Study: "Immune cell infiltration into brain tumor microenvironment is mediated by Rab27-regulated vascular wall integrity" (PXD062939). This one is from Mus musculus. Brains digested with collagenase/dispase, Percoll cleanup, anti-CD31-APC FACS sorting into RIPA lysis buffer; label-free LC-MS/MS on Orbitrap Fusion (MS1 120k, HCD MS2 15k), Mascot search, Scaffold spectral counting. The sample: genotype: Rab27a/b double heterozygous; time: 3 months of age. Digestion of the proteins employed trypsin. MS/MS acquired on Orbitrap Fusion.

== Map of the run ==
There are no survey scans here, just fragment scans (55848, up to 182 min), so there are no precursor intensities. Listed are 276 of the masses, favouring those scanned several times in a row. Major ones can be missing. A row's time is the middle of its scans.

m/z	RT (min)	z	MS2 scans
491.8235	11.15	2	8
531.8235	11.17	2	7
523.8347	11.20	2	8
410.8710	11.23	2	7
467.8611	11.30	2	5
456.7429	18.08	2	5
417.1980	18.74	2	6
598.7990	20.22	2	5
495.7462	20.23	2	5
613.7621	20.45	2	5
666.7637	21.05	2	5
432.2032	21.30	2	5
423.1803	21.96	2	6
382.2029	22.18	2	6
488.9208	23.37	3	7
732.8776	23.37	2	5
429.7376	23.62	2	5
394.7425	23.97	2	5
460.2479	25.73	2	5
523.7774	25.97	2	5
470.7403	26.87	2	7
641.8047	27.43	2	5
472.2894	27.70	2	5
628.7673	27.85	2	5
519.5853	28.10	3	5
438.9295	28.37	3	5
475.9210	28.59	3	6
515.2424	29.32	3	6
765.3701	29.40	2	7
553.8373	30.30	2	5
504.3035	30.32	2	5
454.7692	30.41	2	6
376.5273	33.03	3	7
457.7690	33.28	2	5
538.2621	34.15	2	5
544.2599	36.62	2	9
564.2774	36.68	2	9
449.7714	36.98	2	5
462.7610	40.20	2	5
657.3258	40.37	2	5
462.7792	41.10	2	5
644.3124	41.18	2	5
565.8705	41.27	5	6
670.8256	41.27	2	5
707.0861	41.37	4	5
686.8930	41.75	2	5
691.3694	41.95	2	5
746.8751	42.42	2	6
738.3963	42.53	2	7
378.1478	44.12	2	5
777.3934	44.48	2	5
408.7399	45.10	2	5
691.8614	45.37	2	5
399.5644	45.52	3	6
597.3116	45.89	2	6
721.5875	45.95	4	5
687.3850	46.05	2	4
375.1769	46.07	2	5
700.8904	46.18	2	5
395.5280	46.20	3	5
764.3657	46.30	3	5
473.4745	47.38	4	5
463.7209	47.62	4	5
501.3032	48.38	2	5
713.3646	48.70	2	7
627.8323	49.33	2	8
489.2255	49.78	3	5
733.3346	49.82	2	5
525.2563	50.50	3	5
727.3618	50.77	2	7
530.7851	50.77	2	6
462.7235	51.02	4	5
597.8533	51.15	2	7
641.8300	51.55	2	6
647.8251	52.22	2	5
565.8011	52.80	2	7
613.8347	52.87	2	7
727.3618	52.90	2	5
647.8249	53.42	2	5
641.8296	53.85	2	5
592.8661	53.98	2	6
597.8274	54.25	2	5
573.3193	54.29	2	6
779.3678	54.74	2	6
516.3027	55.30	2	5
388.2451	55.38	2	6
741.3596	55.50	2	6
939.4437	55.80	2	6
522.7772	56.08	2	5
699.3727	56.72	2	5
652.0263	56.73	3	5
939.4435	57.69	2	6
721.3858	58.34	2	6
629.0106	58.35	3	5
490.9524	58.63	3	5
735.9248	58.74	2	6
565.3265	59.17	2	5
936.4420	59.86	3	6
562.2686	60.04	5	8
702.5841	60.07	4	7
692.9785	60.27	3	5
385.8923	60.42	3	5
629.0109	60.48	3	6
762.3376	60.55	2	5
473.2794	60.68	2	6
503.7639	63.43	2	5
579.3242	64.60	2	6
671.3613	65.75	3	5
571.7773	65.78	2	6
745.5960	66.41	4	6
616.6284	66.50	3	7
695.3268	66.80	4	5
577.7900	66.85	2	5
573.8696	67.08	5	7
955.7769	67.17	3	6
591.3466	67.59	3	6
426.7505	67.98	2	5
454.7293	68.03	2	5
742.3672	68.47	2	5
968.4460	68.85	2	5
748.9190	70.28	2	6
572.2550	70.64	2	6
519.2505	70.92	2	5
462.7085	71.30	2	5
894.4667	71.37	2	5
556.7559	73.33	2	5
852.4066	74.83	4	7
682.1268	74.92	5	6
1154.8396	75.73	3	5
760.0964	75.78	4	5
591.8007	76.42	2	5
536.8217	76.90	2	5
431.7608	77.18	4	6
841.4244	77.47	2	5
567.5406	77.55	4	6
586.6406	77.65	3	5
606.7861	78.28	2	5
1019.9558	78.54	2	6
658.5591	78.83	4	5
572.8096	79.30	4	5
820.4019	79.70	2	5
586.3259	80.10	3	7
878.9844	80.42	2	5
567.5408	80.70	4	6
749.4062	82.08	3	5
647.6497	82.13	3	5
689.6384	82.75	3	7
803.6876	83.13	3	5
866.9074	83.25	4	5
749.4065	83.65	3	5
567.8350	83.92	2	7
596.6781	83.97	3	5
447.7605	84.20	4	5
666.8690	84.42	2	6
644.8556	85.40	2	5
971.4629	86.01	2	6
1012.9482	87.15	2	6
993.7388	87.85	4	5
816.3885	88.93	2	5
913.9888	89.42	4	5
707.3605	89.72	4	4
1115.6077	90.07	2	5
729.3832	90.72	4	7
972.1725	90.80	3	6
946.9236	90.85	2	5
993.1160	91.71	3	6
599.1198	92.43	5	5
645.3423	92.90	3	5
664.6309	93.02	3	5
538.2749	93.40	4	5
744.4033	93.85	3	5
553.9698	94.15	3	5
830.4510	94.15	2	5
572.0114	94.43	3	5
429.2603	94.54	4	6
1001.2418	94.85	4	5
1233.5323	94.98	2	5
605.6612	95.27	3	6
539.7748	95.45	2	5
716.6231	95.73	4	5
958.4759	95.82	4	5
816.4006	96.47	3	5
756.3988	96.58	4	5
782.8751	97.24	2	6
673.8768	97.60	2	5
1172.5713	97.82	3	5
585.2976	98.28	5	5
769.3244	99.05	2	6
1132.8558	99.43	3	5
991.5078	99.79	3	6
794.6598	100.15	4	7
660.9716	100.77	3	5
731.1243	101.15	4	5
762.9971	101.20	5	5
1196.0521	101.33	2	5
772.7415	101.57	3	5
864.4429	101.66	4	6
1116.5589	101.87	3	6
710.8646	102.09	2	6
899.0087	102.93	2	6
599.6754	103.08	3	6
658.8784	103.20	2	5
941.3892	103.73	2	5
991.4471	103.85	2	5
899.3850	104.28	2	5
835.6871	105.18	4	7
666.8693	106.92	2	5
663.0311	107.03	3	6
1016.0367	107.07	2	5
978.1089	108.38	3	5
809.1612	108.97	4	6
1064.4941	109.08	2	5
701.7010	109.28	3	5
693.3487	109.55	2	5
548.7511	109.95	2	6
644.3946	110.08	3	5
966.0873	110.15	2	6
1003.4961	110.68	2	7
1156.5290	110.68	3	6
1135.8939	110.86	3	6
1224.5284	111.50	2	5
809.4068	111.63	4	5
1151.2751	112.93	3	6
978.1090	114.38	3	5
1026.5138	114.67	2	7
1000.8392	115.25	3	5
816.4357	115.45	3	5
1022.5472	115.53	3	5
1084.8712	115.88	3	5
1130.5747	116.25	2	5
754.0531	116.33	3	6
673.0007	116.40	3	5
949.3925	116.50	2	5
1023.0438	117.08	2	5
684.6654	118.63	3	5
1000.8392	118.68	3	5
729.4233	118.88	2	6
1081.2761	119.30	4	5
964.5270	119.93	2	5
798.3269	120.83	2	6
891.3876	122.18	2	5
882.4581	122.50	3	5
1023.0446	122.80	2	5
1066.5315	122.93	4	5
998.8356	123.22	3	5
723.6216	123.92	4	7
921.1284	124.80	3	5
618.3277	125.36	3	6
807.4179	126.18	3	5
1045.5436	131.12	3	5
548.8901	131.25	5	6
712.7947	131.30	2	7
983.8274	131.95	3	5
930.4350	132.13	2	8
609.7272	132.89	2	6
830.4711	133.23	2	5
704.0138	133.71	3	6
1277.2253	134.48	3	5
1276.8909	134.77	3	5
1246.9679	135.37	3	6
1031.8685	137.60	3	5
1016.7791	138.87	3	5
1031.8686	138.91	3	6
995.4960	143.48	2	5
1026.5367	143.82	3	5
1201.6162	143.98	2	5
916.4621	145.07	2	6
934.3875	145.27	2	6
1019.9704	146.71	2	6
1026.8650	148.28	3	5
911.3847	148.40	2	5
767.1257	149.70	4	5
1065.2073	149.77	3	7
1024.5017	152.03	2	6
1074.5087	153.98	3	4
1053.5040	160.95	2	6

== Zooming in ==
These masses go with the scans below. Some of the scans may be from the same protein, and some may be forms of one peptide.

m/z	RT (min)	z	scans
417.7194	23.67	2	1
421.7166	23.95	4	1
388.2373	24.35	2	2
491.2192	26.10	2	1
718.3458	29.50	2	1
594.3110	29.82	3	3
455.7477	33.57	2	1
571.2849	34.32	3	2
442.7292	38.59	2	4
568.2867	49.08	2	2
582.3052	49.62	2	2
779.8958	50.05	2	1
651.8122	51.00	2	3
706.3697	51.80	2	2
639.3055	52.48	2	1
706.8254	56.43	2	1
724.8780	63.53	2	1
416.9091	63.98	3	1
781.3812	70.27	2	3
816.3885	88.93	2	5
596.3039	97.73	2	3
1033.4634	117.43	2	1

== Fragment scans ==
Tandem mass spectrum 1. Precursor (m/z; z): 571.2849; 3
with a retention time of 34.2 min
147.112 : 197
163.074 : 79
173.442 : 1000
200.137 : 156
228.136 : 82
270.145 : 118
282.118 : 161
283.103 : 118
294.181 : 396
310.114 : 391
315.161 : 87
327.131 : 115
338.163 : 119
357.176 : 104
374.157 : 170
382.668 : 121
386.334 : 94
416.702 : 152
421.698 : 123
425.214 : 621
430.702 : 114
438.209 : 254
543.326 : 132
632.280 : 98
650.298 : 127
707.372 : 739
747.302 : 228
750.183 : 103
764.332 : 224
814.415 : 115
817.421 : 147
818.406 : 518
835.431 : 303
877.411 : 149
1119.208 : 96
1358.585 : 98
Assignments:
147.11  y1 +K
294.18  y2 +F
707.37  y6
835.43  y7 +Q
310.11  b3 +(+27.99)-SGH
438.21  b4 +K
764.33  b7 +PDN
382.67  b7 2+
877.41  b8 +I
817.42  y7-H2O
818.41  y7-NH3
632.28  b6-H2O
747.30  b7-NH3
374.16  b7-NH3 2+
430.70  b8-NH3 2+
282.12  a3
200.14  internal-NI-CO
228.14  internal-NI
327.13  internal-PDN
357.18  internal-NLE
First choice: (+27.99)-SGHKPDNIQGNLEFK
How sure: more likely than not
Alternatives: SGHK(+27.99)PDNIQGNLEFK - less likely
The fragments leave the site open.
Source protein: ATP-dependent translocase ABCB1 (Abcb1a, P21447)

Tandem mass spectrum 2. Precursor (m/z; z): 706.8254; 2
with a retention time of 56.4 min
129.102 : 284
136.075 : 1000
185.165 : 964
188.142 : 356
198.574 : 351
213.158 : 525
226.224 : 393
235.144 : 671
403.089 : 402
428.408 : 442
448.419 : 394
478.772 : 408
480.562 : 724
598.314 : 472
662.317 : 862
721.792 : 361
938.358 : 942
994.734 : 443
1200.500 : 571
Assignments:
662.32  y6
938.36  y8 +C[+58.0055]D
1200.50  y10 +YV
213.16  b2 +LV
129.10  y1-H2O
185.17  a2
136.08  imm. Y
First choice: LVYVC[+58.0055]DPVM[+15.9949]GDK
How sure: highly likely
Alternatives: none
Source protein: Pyridoxal kinase (Pdxk, Q8K183)

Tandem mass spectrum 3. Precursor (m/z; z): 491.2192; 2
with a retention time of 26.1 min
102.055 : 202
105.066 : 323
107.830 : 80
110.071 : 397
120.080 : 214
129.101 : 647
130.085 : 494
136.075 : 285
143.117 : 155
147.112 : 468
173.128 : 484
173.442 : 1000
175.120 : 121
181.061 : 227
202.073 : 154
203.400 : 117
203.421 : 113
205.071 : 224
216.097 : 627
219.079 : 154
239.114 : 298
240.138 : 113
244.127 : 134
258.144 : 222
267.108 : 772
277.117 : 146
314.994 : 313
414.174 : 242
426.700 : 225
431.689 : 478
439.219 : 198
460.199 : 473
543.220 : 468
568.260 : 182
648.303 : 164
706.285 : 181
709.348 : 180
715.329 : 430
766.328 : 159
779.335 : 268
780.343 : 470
Assignments:
147.11  y1 +K
439.22  y3 +YE
568.26  y4 +E
715.33  y5 +F
426.70  y6 2+ +H
267.11  b2 +(+27.99)-TH
414.17  b3 +F
543.22  b4 +E
706.29  b5 +Y
129.10  y1-H2O
130.09  y1-NH3
258.14  y2-H2O
102.06  a1
239.11  a2
277.12  internal-FE
110.07  imm. H
120.08  imm. F
136.08  imm. Y
First choice: (+27.99)-THFEYEK
How sure: about even
Alternatives: T(+27.99)HFEYEK - less likely
The fragments leave the site open.
Source protein: Tight junction protein 1 (Tjp1, P39447)

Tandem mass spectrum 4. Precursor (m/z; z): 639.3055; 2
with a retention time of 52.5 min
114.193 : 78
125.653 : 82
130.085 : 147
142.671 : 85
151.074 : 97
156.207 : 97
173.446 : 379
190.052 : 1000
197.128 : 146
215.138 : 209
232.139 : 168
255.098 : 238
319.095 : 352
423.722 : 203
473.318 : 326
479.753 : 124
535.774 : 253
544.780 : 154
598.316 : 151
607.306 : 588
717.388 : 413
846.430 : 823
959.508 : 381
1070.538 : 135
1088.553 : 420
Assignments:
232.14  y2 +GR
473.32  y4 +LK
717.39  y6 +ED
846.43  y7 +E
423.72  y7 2+
959.51  y8 +L
1088.55  y9 +E
544.78  y9 2+
190.05  b1 +(+42.01)-M(+15.99)
319.10  b2 +E
1070.54  y9-H2O
535.77  y9-H2O 2+
255.10  b2-CH4SO
607.31  precursor-CH4SO 2+
First choice: (+42.01)-M(+15.99)ELEEDLKGR
How sure: almost certain
Alternatives: none
Source protein: ATP-dependent translocase ABCB1 (Abcb1a, P21447)

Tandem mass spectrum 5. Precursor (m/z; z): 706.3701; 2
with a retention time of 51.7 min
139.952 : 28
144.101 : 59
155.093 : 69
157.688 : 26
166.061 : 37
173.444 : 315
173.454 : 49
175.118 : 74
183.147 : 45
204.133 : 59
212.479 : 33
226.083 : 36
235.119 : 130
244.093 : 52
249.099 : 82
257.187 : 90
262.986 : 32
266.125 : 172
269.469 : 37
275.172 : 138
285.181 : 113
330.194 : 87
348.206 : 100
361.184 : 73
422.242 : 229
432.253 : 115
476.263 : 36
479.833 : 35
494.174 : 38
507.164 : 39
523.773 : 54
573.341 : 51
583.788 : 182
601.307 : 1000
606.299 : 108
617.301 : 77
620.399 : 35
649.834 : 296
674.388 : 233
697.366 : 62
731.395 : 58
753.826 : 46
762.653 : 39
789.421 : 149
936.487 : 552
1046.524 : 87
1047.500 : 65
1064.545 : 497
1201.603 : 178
Assignments:
175.12  y1 +R
361.18  y3 +GE
573.34  y5 +LV
674.39  y6 +T
789.42  y7 +D
936.49  y8 +F
1064.55  y9 +Q
1201.60  y10 +H
601.31  y10 2+
649.83  y11 2+ +P
348.21  b3 +LPH
476.26  b4 +Q
1046.52  y9-H2O
523.77  y9-H2O 2+
330.19  b3-H2O
697.37  precursor-H2O 2+
235.12  internal-PH
266.13  internal-HQ
First choice: LPHQFDTLVGER
How sure: almost certain
Alternatives: none
Source protein: ATP-dependent translocase ABCB1 (Abcb1a, P21447) (or a close relative)

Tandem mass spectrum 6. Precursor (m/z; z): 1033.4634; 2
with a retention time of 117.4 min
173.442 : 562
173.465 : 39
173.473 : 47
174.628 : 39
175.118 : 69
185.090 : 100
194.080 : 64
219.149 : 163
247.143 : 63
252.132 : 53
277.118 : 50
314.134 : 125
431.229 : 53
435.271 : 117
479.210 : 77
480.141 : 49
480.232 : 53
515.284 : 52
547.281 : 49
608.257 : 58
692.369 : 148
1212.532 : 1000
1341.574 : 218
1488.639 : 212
Assignments:
175.12  y1 +R
435.27  y3 +FI
692.37  y6 +AAD
1212.53  y10
1341.57  y11 +E
1488.64  y12 +F
247.14  b2 +FV
431.23  b4-H2O
219.15  a2
277.12  internal-EF
479.21  internal-TTEF
First choice: FVTTEFEPC[+58.0055]FDAADFIR
How sure: highly likely
Alternatives: none
Source protein: Glycine amidinotransferase, mitochondrial (Gatm, Q9D964)

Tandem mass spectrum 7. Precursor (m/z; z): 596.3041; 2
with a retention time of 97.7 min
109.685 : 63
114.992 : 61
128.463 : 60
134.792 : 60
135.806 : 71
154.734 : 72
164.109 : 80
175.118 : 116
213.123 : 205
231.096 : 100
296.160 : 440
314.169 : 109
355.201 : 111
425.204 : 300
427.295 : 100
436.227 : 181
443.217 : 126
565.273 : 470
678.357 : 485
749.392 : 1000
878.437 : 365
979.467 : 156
Assignments:
175.12  y1 +R
436.23  y3 +NF
565.27  y4 +E
678.36  y5 +I
749.39  y6 +A
878.44  y7 +E
979.47  y8 +T
213.12  b2 +(+27.99)-IA
314.17  b3 +T
443.22  b4 +E
296.16  b3-H2O
425.20  b4-H2O
231.10  internal-TE
First choice: (+27.99)-IATEAIENFR
How sure: highly likely
Alternatives: none
Source protein: ATP-dependent translocase ABCB1 (Abcb1a, P21447) (or a close relative)

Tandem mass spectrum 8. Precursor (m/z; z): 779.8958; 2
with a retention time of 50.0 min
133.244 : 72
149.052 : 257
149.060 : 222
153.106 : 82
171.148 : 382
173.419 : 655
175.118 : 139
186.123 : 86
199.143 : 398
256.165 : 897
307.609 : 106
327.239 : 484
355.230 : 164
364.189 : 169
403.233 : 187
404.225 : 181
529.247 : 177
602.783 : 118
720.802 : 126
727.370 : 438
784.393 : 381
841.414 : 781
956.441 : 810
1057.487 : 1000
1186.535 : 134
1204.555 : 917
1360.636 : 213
Assignments:
175.12  y1 +R
404.23  y3 +TQ
727.37  y6 +PPE
784.39  y7 +G
841.41  y8 +G
956.44  y9 +N(+0.98)
1057.49  y10 +T
529.25  y10 2+
1204.56  y11 +F
602.78  y11 2+
1360.64  y13 +GV
199.14  b2 +VV
256.17  b3 +G
355.23  b4 +V
1186.54  y11-H2O
171.15  a2
327.24  a4
403.23  internal-VGVF
First choice: VVGVFTN(+0.98)GGPPETQR
How sure: almost certain
Alternatives: none
Source protein: ATP-dependent translocase ABCB1 (Abcb1a, P21447)

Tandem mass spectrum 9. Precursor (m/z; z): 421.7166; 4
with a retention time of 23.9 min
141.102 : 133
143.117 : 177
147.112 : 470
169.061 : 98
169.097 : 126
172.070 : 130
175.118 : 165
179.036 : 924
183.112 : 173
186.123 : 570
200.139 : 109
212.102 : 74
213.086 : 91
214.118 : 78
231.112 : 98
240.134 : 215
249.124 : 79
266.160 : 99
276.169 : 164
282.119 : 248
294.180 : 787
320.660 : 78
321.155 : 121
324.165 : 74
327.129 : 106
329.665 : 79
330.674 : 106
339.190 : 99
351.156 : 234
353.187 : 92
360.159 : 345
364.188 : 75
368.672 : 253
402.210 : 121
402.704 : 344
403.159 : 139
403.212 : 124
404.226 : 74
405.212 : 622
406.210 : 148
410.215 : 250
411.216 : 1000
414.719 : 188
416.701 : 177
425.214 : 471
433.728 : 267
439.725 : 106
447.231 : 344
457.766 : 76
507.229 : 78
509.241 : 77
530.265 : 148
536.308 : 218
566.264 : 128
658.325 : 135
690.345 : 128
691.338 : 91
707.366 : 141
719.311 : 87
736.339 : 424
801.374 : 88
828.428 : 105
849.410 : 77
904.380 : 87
Assignments:
147.11  y1 +K
294.18  y2 +F
536.31  y4 +LE
707.37  y6 +GN
282.12  b3 +SGH
410.22  b4 +K
736.34  b7 +PDN
368.67  b7 2+
849.41  b8 +I
425.21  b8 2+
276.17  y2-H2O
405.21  y3-H2O
690.35  y6-NH3
719.31  b7-NH3
360.16  b7-NH3 2+
416.70  b8-NH3 2+
509.24  b10-NH3 2+
566.26  b11-NH3 2+
327.13  internal-PDN
First choice: SGHKPDNIQGNLEFK
How sure: almost certain
Alternatives: none
Source protein: ATP-dependent translocase ABCB1 (Abcb1a, P21447)

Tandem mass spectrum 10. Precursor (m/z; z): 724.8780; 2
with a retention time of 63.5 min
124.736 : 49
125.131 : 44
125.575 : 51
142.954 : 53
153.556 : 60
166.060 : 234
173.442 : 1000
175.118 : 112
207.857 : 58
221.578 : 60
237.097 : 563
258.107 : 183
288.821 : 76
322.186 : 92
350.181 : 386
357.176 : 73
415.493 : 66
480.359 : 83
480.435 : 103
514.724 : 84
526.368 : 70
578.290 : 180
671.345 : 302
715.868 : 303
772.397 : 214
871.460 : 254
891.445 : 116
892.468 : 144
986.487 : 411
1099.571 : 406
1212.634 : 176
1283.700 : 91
Assignments:
175.12  y1 +R
671.35  y6
772.40  y7 +T
871.46  y8 +V
986.49  y9 +D
1099.57  y10 +L
1283.70  y12 +AL
166.06  b1 +(+27.99)-H
237.10  b2 +A
350.18  b3 +L
578.29  b5 +LD
322.19  a3
715.87  precursor-H2O 2+
First choice: (+27.99)-HALLDVTPNAVDR
How sure: highly likely
Alternatives: none
Source protein: Tight junction protein 1 (Tjp1, P39447)

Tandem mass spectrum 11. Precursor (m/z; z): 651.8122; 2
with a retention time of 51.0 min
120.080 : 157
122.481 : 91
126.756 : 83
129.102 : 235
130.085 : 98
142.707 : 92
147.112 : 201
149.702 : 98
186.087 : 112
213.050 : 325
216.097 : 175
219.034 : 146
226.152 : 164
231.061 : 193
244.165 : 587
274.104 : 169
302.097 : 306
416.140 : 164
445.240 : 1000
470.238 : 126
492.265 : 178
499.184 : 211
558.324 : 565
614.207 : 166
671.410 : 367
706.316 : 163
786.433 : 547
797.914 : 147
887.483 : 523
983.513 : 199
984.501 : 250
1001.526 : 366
Assignments:
147.11  y1 +K
244.17  y2 +P
445.24  y5 +GGS
558.32  y6 +I
671.41  y7 +L
786.43  y8 +D
887.48  y9 +T
1001.53  y10 +N
231.06  b2 +(+27.99)-SD
302.10  b3 +A
416.14  b4 +N
129.10  y1-H2O
130.09  y1-NH3
983.51  y10-H2O
984.50  y10-NH3
492.27  y10-H2O 2+
213.05  b2-H2O
614.21  b6-H2O
274.10  a3
186.09  internal-AN
216.10  internal-NT
First choice: (+27.99)-SDANTDLIGGSPK
How sure: highly likely
Alternatives: none
Source protein: Monocarboxylate transporter 1 (Slc16a1, P53986)

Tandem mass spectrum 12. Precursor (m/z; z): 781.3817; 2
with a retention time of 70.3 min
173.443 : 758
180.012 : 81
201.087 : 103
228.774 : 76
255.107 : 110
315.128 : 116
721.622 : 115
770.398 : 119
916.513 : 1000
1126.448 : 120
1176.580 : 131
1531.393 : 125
Assignments:
916.51  y8
1176.58  y10 +C[+58.0055]V
201.09  b2 +AE
315.13  b3 +N
First choice: AENAC[+58.0055]VPPFTVEVK
How sure: highly likely
Alternatives: none
Source protein: Glycine amidinotransferase, mitochondrial (Gatm, Q9D964)

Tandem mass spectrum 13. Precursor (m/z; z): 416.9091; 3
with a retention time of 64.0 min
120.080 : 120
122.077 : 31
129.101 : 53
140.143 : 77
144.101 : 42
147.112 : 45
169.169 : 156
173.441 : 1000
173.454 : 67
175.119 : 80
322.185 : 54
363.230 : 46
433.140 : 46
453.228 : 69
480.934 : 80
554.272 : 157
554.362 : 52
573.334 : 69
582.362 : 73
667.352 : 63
Assignments:
175.12  y1 +R
322.19  y2 +F
453.23  y3 +M
554.27  y4 +T
667.35  y5 +L
582.36  b6
554.36  a6
120.08  imm. F
First choice: KPAVSVLTMFR
How sure: almost certain
Alternatives: none
Source protein: ATP-dependent translocase ABCB1 (Abcb1a, P21447)

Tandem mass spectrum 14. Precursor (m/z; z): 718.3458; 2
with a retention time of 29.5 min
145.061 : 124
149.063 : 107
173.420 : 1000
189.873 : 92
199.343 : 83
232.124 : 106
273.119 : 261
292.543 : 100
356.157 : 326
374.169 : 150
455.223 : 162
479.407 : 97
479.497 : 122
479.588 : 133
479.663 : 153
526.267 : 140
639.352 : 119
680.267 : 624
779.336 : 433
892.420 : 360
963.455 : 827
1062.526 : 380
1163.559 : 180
Assignments:
680.27  y7
779.34  y8 +V
892.42  y9 +L
963.46  y10 +A
1062.53  y11 +V
145.06  b2 +SG
273.12  b3 +Q
374.17  b4 +T
356.16  b4-H2O
455.22  b5-H2O
526.27  b6-H2O
639.35  b7-H2O
First choice: SGQTVALVGNSGC[+58.0055]GK
How sure: highly likely
Alternatives: none
Source protein: ATP-dependent translocase ABCB1 (Abcb1a, P21447) (or a close relative)

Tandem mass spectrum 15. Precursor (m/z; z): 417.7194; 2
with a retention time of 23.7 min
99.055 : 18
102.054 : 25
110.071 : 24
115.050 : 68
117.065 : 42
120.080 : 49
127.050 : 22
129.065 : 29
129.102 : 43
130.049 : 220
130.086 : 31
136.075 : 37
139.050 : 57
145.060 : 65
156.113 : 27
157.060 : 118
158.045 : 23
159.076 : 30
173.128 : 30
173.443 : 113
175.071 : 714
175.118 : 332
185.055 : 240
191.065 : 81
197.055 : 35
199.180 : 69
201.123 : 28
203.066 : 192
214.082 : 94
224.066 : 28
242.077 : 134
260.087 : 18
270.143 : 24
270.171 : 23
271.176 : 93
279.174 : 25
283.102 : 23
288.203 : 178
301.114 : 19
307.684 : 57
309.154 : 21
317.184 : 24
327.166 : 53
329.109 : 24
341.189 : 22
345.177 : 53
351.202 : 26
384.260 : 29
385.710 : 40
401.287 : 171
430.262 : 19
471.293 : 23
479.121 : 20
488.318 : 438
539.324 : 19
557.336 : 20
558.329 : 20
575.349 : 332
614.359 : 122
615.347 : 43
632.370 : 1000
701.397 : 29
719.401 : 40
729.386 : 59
Assignments:
175.12  y1 +R
288.20  y2 +I
401.29  y3 +L
488.32  y4 +S
575.35  y5 +S
632.37  y6 +G
719.40  y7 +S
203.07  b2 +DS
260.09  b3 +G
271.18  y2-NH3
384.26  y3-NH3
471.29  y4-NH3
557.34  y5-H2O
558.33  y5-NH3
279.17  y5-H2O 2+
614.36  y6-H2O
615.35  y6-NH3
307.68  y6-H2O 2+
701.40  y7-H2O
351.20  y7-H2O 2+
185.06  b2-H2O
242.08  b3-H2O
329.11  b4-H2O
175.07  a2
117.07  internal-SG-CO
127.05  internal-SG-H2O
145.06  internal-SG
173.13  internal-SL-CO
201.12  internal-SL
345.18  internal-GSSL
First choice: DSGSSLIR
How sure: almost certain
Alternatives: none
Source protein: ATP-dependent translocase ABCB1 (Abcb1a, P21447)

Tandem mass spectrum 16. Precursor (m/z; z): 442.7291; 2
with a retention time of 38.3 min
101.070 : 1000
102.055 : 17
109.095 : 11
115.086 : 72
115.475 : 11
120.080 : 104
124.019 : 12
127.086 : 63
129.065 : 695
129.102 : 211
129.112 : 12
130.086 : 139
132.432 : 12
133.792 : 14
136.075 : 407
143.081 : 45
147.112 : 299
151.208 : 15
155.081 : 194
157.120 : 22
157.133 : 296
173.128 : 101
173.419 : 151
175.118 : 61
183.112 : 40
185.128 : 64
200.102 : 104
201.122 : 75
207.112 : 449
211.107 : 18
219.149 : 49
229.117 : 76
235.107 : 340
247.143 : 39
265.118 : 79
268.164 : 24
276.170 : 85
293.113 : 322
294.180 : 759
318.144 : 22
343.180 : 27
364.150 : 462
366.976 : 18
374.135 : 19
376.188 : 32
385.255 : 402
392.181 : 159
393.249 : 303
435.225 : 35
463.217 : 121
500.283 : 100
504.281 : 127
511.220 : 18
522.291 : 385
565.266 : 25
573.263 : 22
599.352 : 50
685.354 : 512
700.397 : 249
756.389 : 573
Assignments:
147.11  y1 +K
294.18  y2 +F
393.25  y3 +V
522.29  y4 +E
685.35  y5 +Y
343.18  y5 2+
756.39  y6 +A
129.07  b2 +GA
200.10  b3 +A
129.10  y1-H2O
130.09  y1-NH3
276.17  y2-H2O
504.28  y4-H2O
573.26  b6-H2O
101.07  a2
115.09  internal-AA-CO
143.08  internal-AA
201.12  internal-EV-CO
207.11  internal-AY-CO
211.11  internal-EV-H2O
219.15  internal-VF-CO
229.12  internal-EV
235.11  internal-AY
247.14  internal-VF
265.12  internal-YE-CO
293.11  internal-YE
364.15  internal-AYE
376.19  internal-EVF
392.18  internal-YEV
463.22  internal-AYEV
102.06  imm. E
120.08  imm. F
136.08  imm. Y
First choice: GAAYEVFK
How sure: almost certain
Alternatives: none
Source protein: ATP-dependent translocase ABCB1 (Abcb1a, P21447)

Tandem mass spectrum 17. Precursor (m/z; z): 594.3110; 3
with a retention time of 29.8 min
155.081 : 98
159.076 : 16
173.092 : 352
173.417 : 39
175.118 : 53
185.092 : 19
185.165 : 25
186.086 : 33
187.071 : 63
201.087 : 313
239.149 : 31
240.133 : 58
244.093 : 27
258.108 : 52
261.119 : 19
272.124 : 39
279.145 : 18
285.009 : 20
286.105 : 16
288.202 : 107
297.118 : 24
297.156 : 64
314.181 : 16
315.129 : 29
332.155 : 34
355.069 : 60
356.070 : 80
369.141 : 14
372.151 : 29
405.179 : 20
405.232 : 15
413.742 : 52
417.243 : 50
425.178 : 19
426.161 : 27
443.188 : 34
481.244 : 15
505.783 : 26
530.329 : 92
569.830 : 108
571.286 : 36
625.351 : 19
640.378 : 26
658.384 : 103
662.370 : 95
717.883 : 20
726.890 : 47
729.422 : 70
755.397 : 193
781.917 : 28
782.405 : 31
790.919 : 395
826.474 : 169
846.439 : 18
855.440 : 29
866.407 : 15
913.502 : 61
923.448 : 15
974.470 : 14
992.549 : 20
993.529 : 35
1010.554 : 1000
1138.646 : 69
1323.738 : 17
Assignments:
175.12  y1 +R
288.20  y2 +L
417.24  y3 +E
530.33  y4 +L
658.38  y5 +Q
729.42  y6 +A
826.47  y7 +P
413.74  y7 2+
913.50  y8 +S
1010.55  y9 +P
505.78  y9 2+
1138.65  y10 +K
569.83  y10 2+
1323.74  y12 +GQ
662.37  y12 2+
726.89  y13 2+ +E
755.40  y14 2+ +G
790.92  y15 2+ +A
855.44  y16 2+ +E
201.09  b2 +AE
272.12  b3 +A
640.38  y5-H2O
405.23  y7-NH3 2+
992.55  y9-H2O
993.53  y9-NH3
625.35  y11-NH3 2+
717.88  y13-H2O 2+
781.92  y15-H2O 2+
782.41  y15-NH3 2+
846.44  y16-H2O 2+
173.09  a2
159.08  internal-GE-CO
185.09  internal-PS
186.09  internal-GQ
187.07  internal-GE
244.09  internal-GEG
258.11  internal-EAG
297.12  internal-EGQ-H2O
297.16  internal-PAQ
314.18  internal-GQK
315.13  internal-EGQ
372.15  internal-GEGQ
First choice: AEAGEGQKPSPAQLELR
How sure: almost certain
Alternatives: none
Source protein: Pyridoxal kinase (Pdxk, Q8K183)

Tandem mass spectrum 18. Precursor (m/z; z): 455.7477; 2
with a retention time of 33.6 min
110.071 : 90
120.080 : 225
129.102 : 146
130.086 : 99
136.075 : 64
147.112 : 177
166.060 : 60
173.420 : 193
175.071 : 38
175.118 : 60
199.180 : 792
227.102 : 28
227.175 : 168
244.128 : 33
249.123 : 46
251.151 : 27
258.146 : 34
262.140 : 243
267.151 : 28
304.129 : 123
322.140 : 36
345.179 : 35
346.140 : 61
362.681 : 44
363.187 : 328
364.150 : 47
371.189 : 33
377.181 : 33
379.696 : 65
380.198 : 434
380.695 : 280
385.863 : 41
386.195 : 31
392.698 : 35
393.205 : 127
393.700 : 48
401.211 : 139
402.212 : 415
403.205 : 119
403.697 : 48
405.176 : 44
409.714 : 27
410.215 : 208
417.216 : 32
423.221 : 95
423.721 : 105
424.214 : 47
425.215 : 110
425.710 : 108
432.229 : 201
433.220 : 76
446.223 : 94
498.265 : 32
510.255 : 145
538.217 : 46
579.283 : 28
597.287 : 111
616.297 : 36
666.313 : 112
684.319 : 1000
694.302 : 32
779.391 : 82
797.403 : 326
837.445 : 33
Assignments:
147.11  y1 +K
262.14  y2 +D
363.19  y3 +T
510.26  y4 +F
597.29  y5 +S
684.32  y6 +S
797.40  y7 +L
227.18  b2 +IL
129.10  y1-H2O
130.09  y1-NH3
244.13  y2-H2O
345.18  y3-H2O
666.31  y6-H2O
779.39  y7-H2O
199.18  a2
175.07  internal-SS
249.12  internal-FT
304.13  internal-SSF-H2O
322.14  internal-SSF
346.14  internal-FTD-H2O
364.15  internal-FTD
120.08  imm. F
First choice: ILSSFTDK
How sure: almost certain
Alternatives: none
Source protein: ATP-dependent translocase ABCB1 (Abcb1a, P21447)

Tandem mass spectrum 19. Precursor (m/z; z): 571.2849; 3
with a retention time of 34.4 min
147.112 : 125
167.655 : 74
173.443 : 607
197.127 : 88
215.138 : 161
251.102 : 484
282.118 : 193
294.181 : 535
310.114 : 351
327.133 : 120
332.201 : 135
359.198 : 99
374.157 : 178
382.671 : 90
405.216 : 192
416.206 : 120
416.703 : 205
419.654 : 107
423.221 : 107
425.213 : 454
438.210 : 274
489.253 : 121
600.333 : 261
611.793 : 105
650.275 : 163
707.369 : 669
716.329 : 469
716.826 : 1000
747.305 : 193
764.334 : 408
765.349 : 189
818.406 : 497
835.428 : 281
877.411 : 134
Relative to scan 9, this peptide measures about 28.00 Da heavier. Shared peaks include scan 9's y1, y2 and y6. Moved by the same mass, divided by the ion's charge: that scan's b3 to 310.11, b4 to 438.21, b7 to 764.33, b7 2+ to 382.67, b8 to 877.41.
Assignments:
147.11  y1 +K
294.18  y2 +F
423.22  y3 +E
707.37  y6 +GNL
835.43  y7 +Q
310.11  b3 +(+27.99)-SGH
438.21  b4 +K
764.33  b7 +PDN
382.67  b7 2+
877.41  b8 +I
405.22  y3-H2O
818.41  y7-NH3
747.31  b7-NH3
374.16  b7-NH3 2+
282.12  a3
First choice: (+27.99)-SGHKPDNIQGNLEFK
How sure: more likely than not
Alternatives: S(+27.99)GHKPDNIQGNLEFK - less likely; SGHK(+27.99)PDNIQGNLEFK - less likely
The fragments leave the site open.
Source protein: ATP-dependent translocase ABCB1 (Abcb1a, P21447)

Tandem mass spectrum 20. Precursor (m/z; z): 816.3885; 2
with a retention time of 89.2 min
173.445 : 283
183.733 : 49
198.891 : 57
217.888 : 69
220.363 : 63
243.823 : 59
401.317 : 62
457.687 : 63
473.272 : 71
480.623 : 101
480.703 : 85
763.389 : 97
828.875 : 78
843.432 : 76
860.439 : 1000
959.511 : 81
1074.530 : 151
Assignments:
763.39  y6
860.44  y7 +P
959.51  y8 +V
1074.53  y9 +D
First choice: EALDEDVPPASFWR
How sure: highly likely
Alternatives: none
Source protein: ATP-dependent translocase ABCB1 (Abcb1a, P21447)

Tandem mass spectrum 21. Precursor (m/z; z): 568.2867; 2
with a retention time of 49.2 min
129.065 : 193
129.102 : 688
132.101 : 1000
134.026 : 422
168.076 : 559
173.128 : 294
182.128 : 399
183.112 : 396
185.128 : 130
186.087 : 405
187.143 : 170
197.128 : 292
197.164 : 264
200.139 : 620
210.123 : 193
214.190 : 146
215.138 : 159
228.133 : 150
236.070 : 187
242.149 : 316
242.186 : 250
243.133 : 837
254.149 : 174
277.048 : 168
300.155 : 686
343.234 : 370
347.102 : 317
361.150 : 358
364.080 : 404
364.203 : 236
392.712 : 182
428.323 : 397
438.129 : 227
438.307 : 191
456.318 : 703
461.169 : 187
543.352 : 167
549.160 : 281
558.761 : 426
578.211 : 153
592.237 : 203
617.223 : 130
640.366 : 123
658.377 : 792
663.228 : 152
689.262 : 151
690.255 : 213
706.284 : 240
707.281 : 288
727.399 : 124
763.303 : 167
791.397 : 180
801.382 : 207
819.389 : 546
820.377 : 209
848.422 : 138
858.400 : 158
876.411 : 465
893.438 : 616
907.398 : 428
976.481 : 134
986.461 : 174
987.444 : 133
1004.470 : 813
Assignments:
132.10  y1 +L
242.19  b2 +KI
343.23  b3 +T
456.32  b4 +I
543.35  b5 +S
658.38  b6 +D
819.39  b7 +C[+58.0055]
876.41  b8 +G
1004.47  b9 +Q
242.15  y2-H2O
243.13  y2-NH3
300.16  y3-NH3
461.17  y4-NH3
663.23  y6-NH3
438.31  b4-H2O
640.37  b6-H2O
801.38  b7-H2O
858.40  b8-H2O
986.46  b9-H2O
987.44  b9-NH3
214.19  a2
428.32  a4
791.40  a7
848.42  a8
976.48  a9
347.10  internal-C[+58.0055]GQ
364.08  internal-SDC[+58.0055]
First choice: KITISDC[+58.0055]GQL
How sure: highly likely
Alternatives: none
Source protein: Peptidyl-prolyl cis-trans isomerase A (Ppia, P17742)

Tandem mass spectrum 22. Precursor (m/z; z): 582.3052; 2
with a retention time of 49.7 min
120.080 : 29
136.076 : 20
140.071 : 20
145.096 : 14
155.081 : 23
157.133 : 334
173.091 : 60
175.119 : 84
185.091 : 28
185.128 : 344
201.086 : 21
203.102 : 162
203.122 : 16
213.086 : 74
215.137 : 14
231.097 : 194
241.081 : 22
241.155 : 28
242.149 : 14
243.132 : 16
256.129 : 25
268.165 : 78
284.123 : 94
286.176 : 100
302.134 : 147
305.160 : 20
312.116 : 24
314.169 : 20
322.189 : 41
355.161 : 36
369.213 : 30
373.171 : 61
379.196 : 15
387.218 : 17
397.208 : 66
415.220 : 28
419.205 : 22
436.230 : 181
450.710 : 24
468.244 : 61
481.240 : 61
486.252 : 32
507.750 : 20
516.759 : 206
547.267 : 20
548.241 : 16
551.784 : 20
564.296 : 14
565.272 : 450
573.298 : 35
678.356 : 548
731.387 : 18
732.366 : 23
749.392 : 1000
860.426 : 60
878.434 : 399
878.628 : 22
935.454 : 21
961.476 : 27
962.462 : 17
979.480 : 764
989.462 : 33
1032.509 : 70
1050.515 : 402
Compared with scan 7, this peptide measures about 28.00 Da lighter. Shared peaks include scan 7's y1, y3, y4, y5, y6, y7 and y8. Moved by the same mass: scan 7's b2 to 185.13, b3 to 286.18, b4 to 415.22.
Assignments:
175.12  y1 +R
322.19  y2 +F
436.23  y3 +N
565.27  y4 +E
678.36  y5 +I
749.39  y6 +A
878.43  y7 +E
979.48  y8 +T
1050.52  y9 +A
185.13  b2 +IA
286.18  b3 +T
415.22  b4 +E
486.25  b5 +A
305.16  y2-NH3
419.21  y3-NH3
548.24  y4-NH3
731.39  y6-H2O
732.37  y6-NH3
860.43  y7-H2O
961.48  y8-H2O
962.46  y8-NH3
481.24  y8-H2O 2+
1032.51  y9-H2O
516.76  y9-H2O 2+
268.17  b3-H2O
397.21  b4-H2O
468.24  b5-H2O
157.13  a2
573.30  precursor-H2O 2+
145.10  internal-AT-CO
155.08  internal-AT-H2O
173.09  internal-AT
201.09  internal-EA
203.10  internal-TE-CO
213.09  internal-TE-H2O
215.14  internal-IE-CO
231.10  internal-TE
243.13  internal-IE
284.12  internal-ATE-H2O
302.13  internal-ATE
314.17  internal-EAI
373.17  internal-ATEA
120.08  imm. F
First choice: IATEAIENFR
How sure: almost certain
Alternatives: none
Source protein: ATP-dependent translocase ABCB1 (Abcb1a, P21447) (or a close relative)

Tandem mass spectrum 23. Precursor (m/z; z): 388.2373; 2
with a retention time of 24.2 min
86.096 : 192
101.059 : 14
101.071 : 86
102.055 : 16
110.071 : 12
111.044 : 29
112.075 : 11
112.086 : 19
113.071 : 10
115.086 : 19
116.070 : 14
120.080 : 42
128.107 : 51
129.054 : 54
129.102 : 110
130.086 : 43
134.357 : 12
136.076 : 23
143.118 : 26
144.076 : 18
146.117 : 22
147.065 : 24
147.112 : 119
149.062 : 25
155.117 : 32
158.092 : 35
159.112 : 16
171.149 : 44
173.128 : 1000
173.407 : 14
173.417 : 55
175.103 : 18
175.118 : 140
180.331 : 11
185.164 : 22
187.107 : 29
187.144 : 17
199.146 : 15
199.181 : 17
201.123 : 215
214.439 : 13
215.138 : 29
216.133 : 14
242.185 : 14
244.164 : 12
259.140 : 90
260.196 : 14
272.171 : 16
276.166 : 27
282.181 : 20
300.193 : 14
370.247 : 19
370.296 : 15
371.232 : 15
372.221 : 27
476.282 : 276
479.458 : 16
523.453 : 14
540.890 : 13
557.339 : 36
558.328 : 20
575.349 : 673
Assignments:
175.12  y1 +R
276.17  y2 +T
476.28  y4 +SL
575.35  y5 +V
201.12  b2 +TV
300.19  b3 +V
158.09  y1-NH3
259.14  y2-NH3
372.22  y3-NH3
557.34  y5-H2O
558.33  y5-NH3
282.18  b3-H2O
173.13  a2
159.11  internal-VS-CO
171.15  internal-VV-CO
187.11  internal-VS
187.14  internal-LT-CO
199.15  internal-VV
215.14  internal-LT
86.10  imm. L/I
112.09  imm. R-NH3
First choice: TVVSLTR
How sure: more likely than not
Alternatives: none
Source protein: ATP-dependent translocase ABCB1 (Abcb1a, P21447) (or a close relative), if the peptide is right

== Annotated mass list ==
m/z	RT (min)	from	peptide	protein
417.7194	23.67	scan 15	DSGSSLIR	Abcb1a
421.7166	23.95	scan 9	SGHKPDNIQGNLEFK	Abcb1a
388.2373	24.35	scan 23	TVVSLTR (uncertain)	Abcb1a (or a close relative), if the peptide is right
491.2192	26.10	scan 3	(+27.99)-THFEYEK (site uncertain)	Tjp1
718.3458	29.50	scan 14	SGQTVALVGNSGC[+58.0055]GK	Abcb1a (or a close relative)
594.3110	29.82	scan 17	AEAGEGQKPSPAQLELR	Pdxk
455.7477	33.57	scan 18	ILSSFTDK	Abcb1a
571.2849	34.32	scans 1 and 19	(+27.99)-SGHKPDNIQGNLEFK (site uncertain)	Abcb1a
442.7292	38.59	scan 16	GAAYEVFK	Abcb1a
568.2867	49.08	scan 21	KITISDC[+58.0055]GQL	Ppia
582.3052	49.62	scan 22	IATEAIENFR	Abcb1a (or a close relative)
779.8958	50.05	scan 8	VVGVFTN(+0.98)GGPPETQR	Abcb1a
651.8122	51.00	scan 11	(+27.99)-SDANTDLIGGSPK	Slc16a1
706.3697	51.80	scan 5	LPHQFDTLVGER	Abcb1a (or a close relative)
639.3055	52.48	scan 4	(+42.01)-M(+15.99)ELEEDLKGR	Abcb1a
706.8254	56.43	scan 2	LVYVC[+58.0055]DPVM[+15.9949]GDK	Pdxk
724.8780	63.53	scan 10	(+27.99)-HALLDVTPNAVDR	Tjp1
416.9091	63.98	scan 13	KPAVSVLTMFR	Abcb1a
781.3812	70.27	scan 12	AENAC[+58.0055]VPPFTVEVK	Gatm
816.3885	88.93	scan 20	EALDEDVPPASFWR	Abcb1a
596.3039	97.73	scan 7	(+27.99)-IATEAIENFR	Abcb1a (or a close relative)
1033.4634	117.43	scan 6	FVTTEFEPC[+58.0055]FDAADFIR	Gatm

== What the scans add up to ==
- Scans 1, 4, 5, 7, 8, 9, 13, 14, 15, 16, 18, 19, 20 and 22: 11 peptides of ATP-dependent translocase ABCB1 (Abcb1a, P21447). These scans cover residues 1-10, 30-40, 231-238, 356-363, 377-391, 415-429, 512-523, 653-660, 682-695, 731-745 and 892-901 of its 1276 residues. 3 of the peptides could also come from a close relative. Scan 23 may belong here too.
- Scans 2 and 17: 2 peptides of Pyridoxal kinase (Pdxk, Q8K183). These scans cover residues 108-119 and 276-292 of its 312 residues.
- Scans 3 and 10: 2 peptides of Tight junction protein 1 (Tjp1, P39447). These scans cover residues 523-529 and 703-715 of its 1745 residues.
- Scans 6 and 12: 2 peptides of Glycine amidinotransferase, mitochondrial (Gatm, Q9D964). These scans cover residues 83-96 and 244-260 of its 423 residues.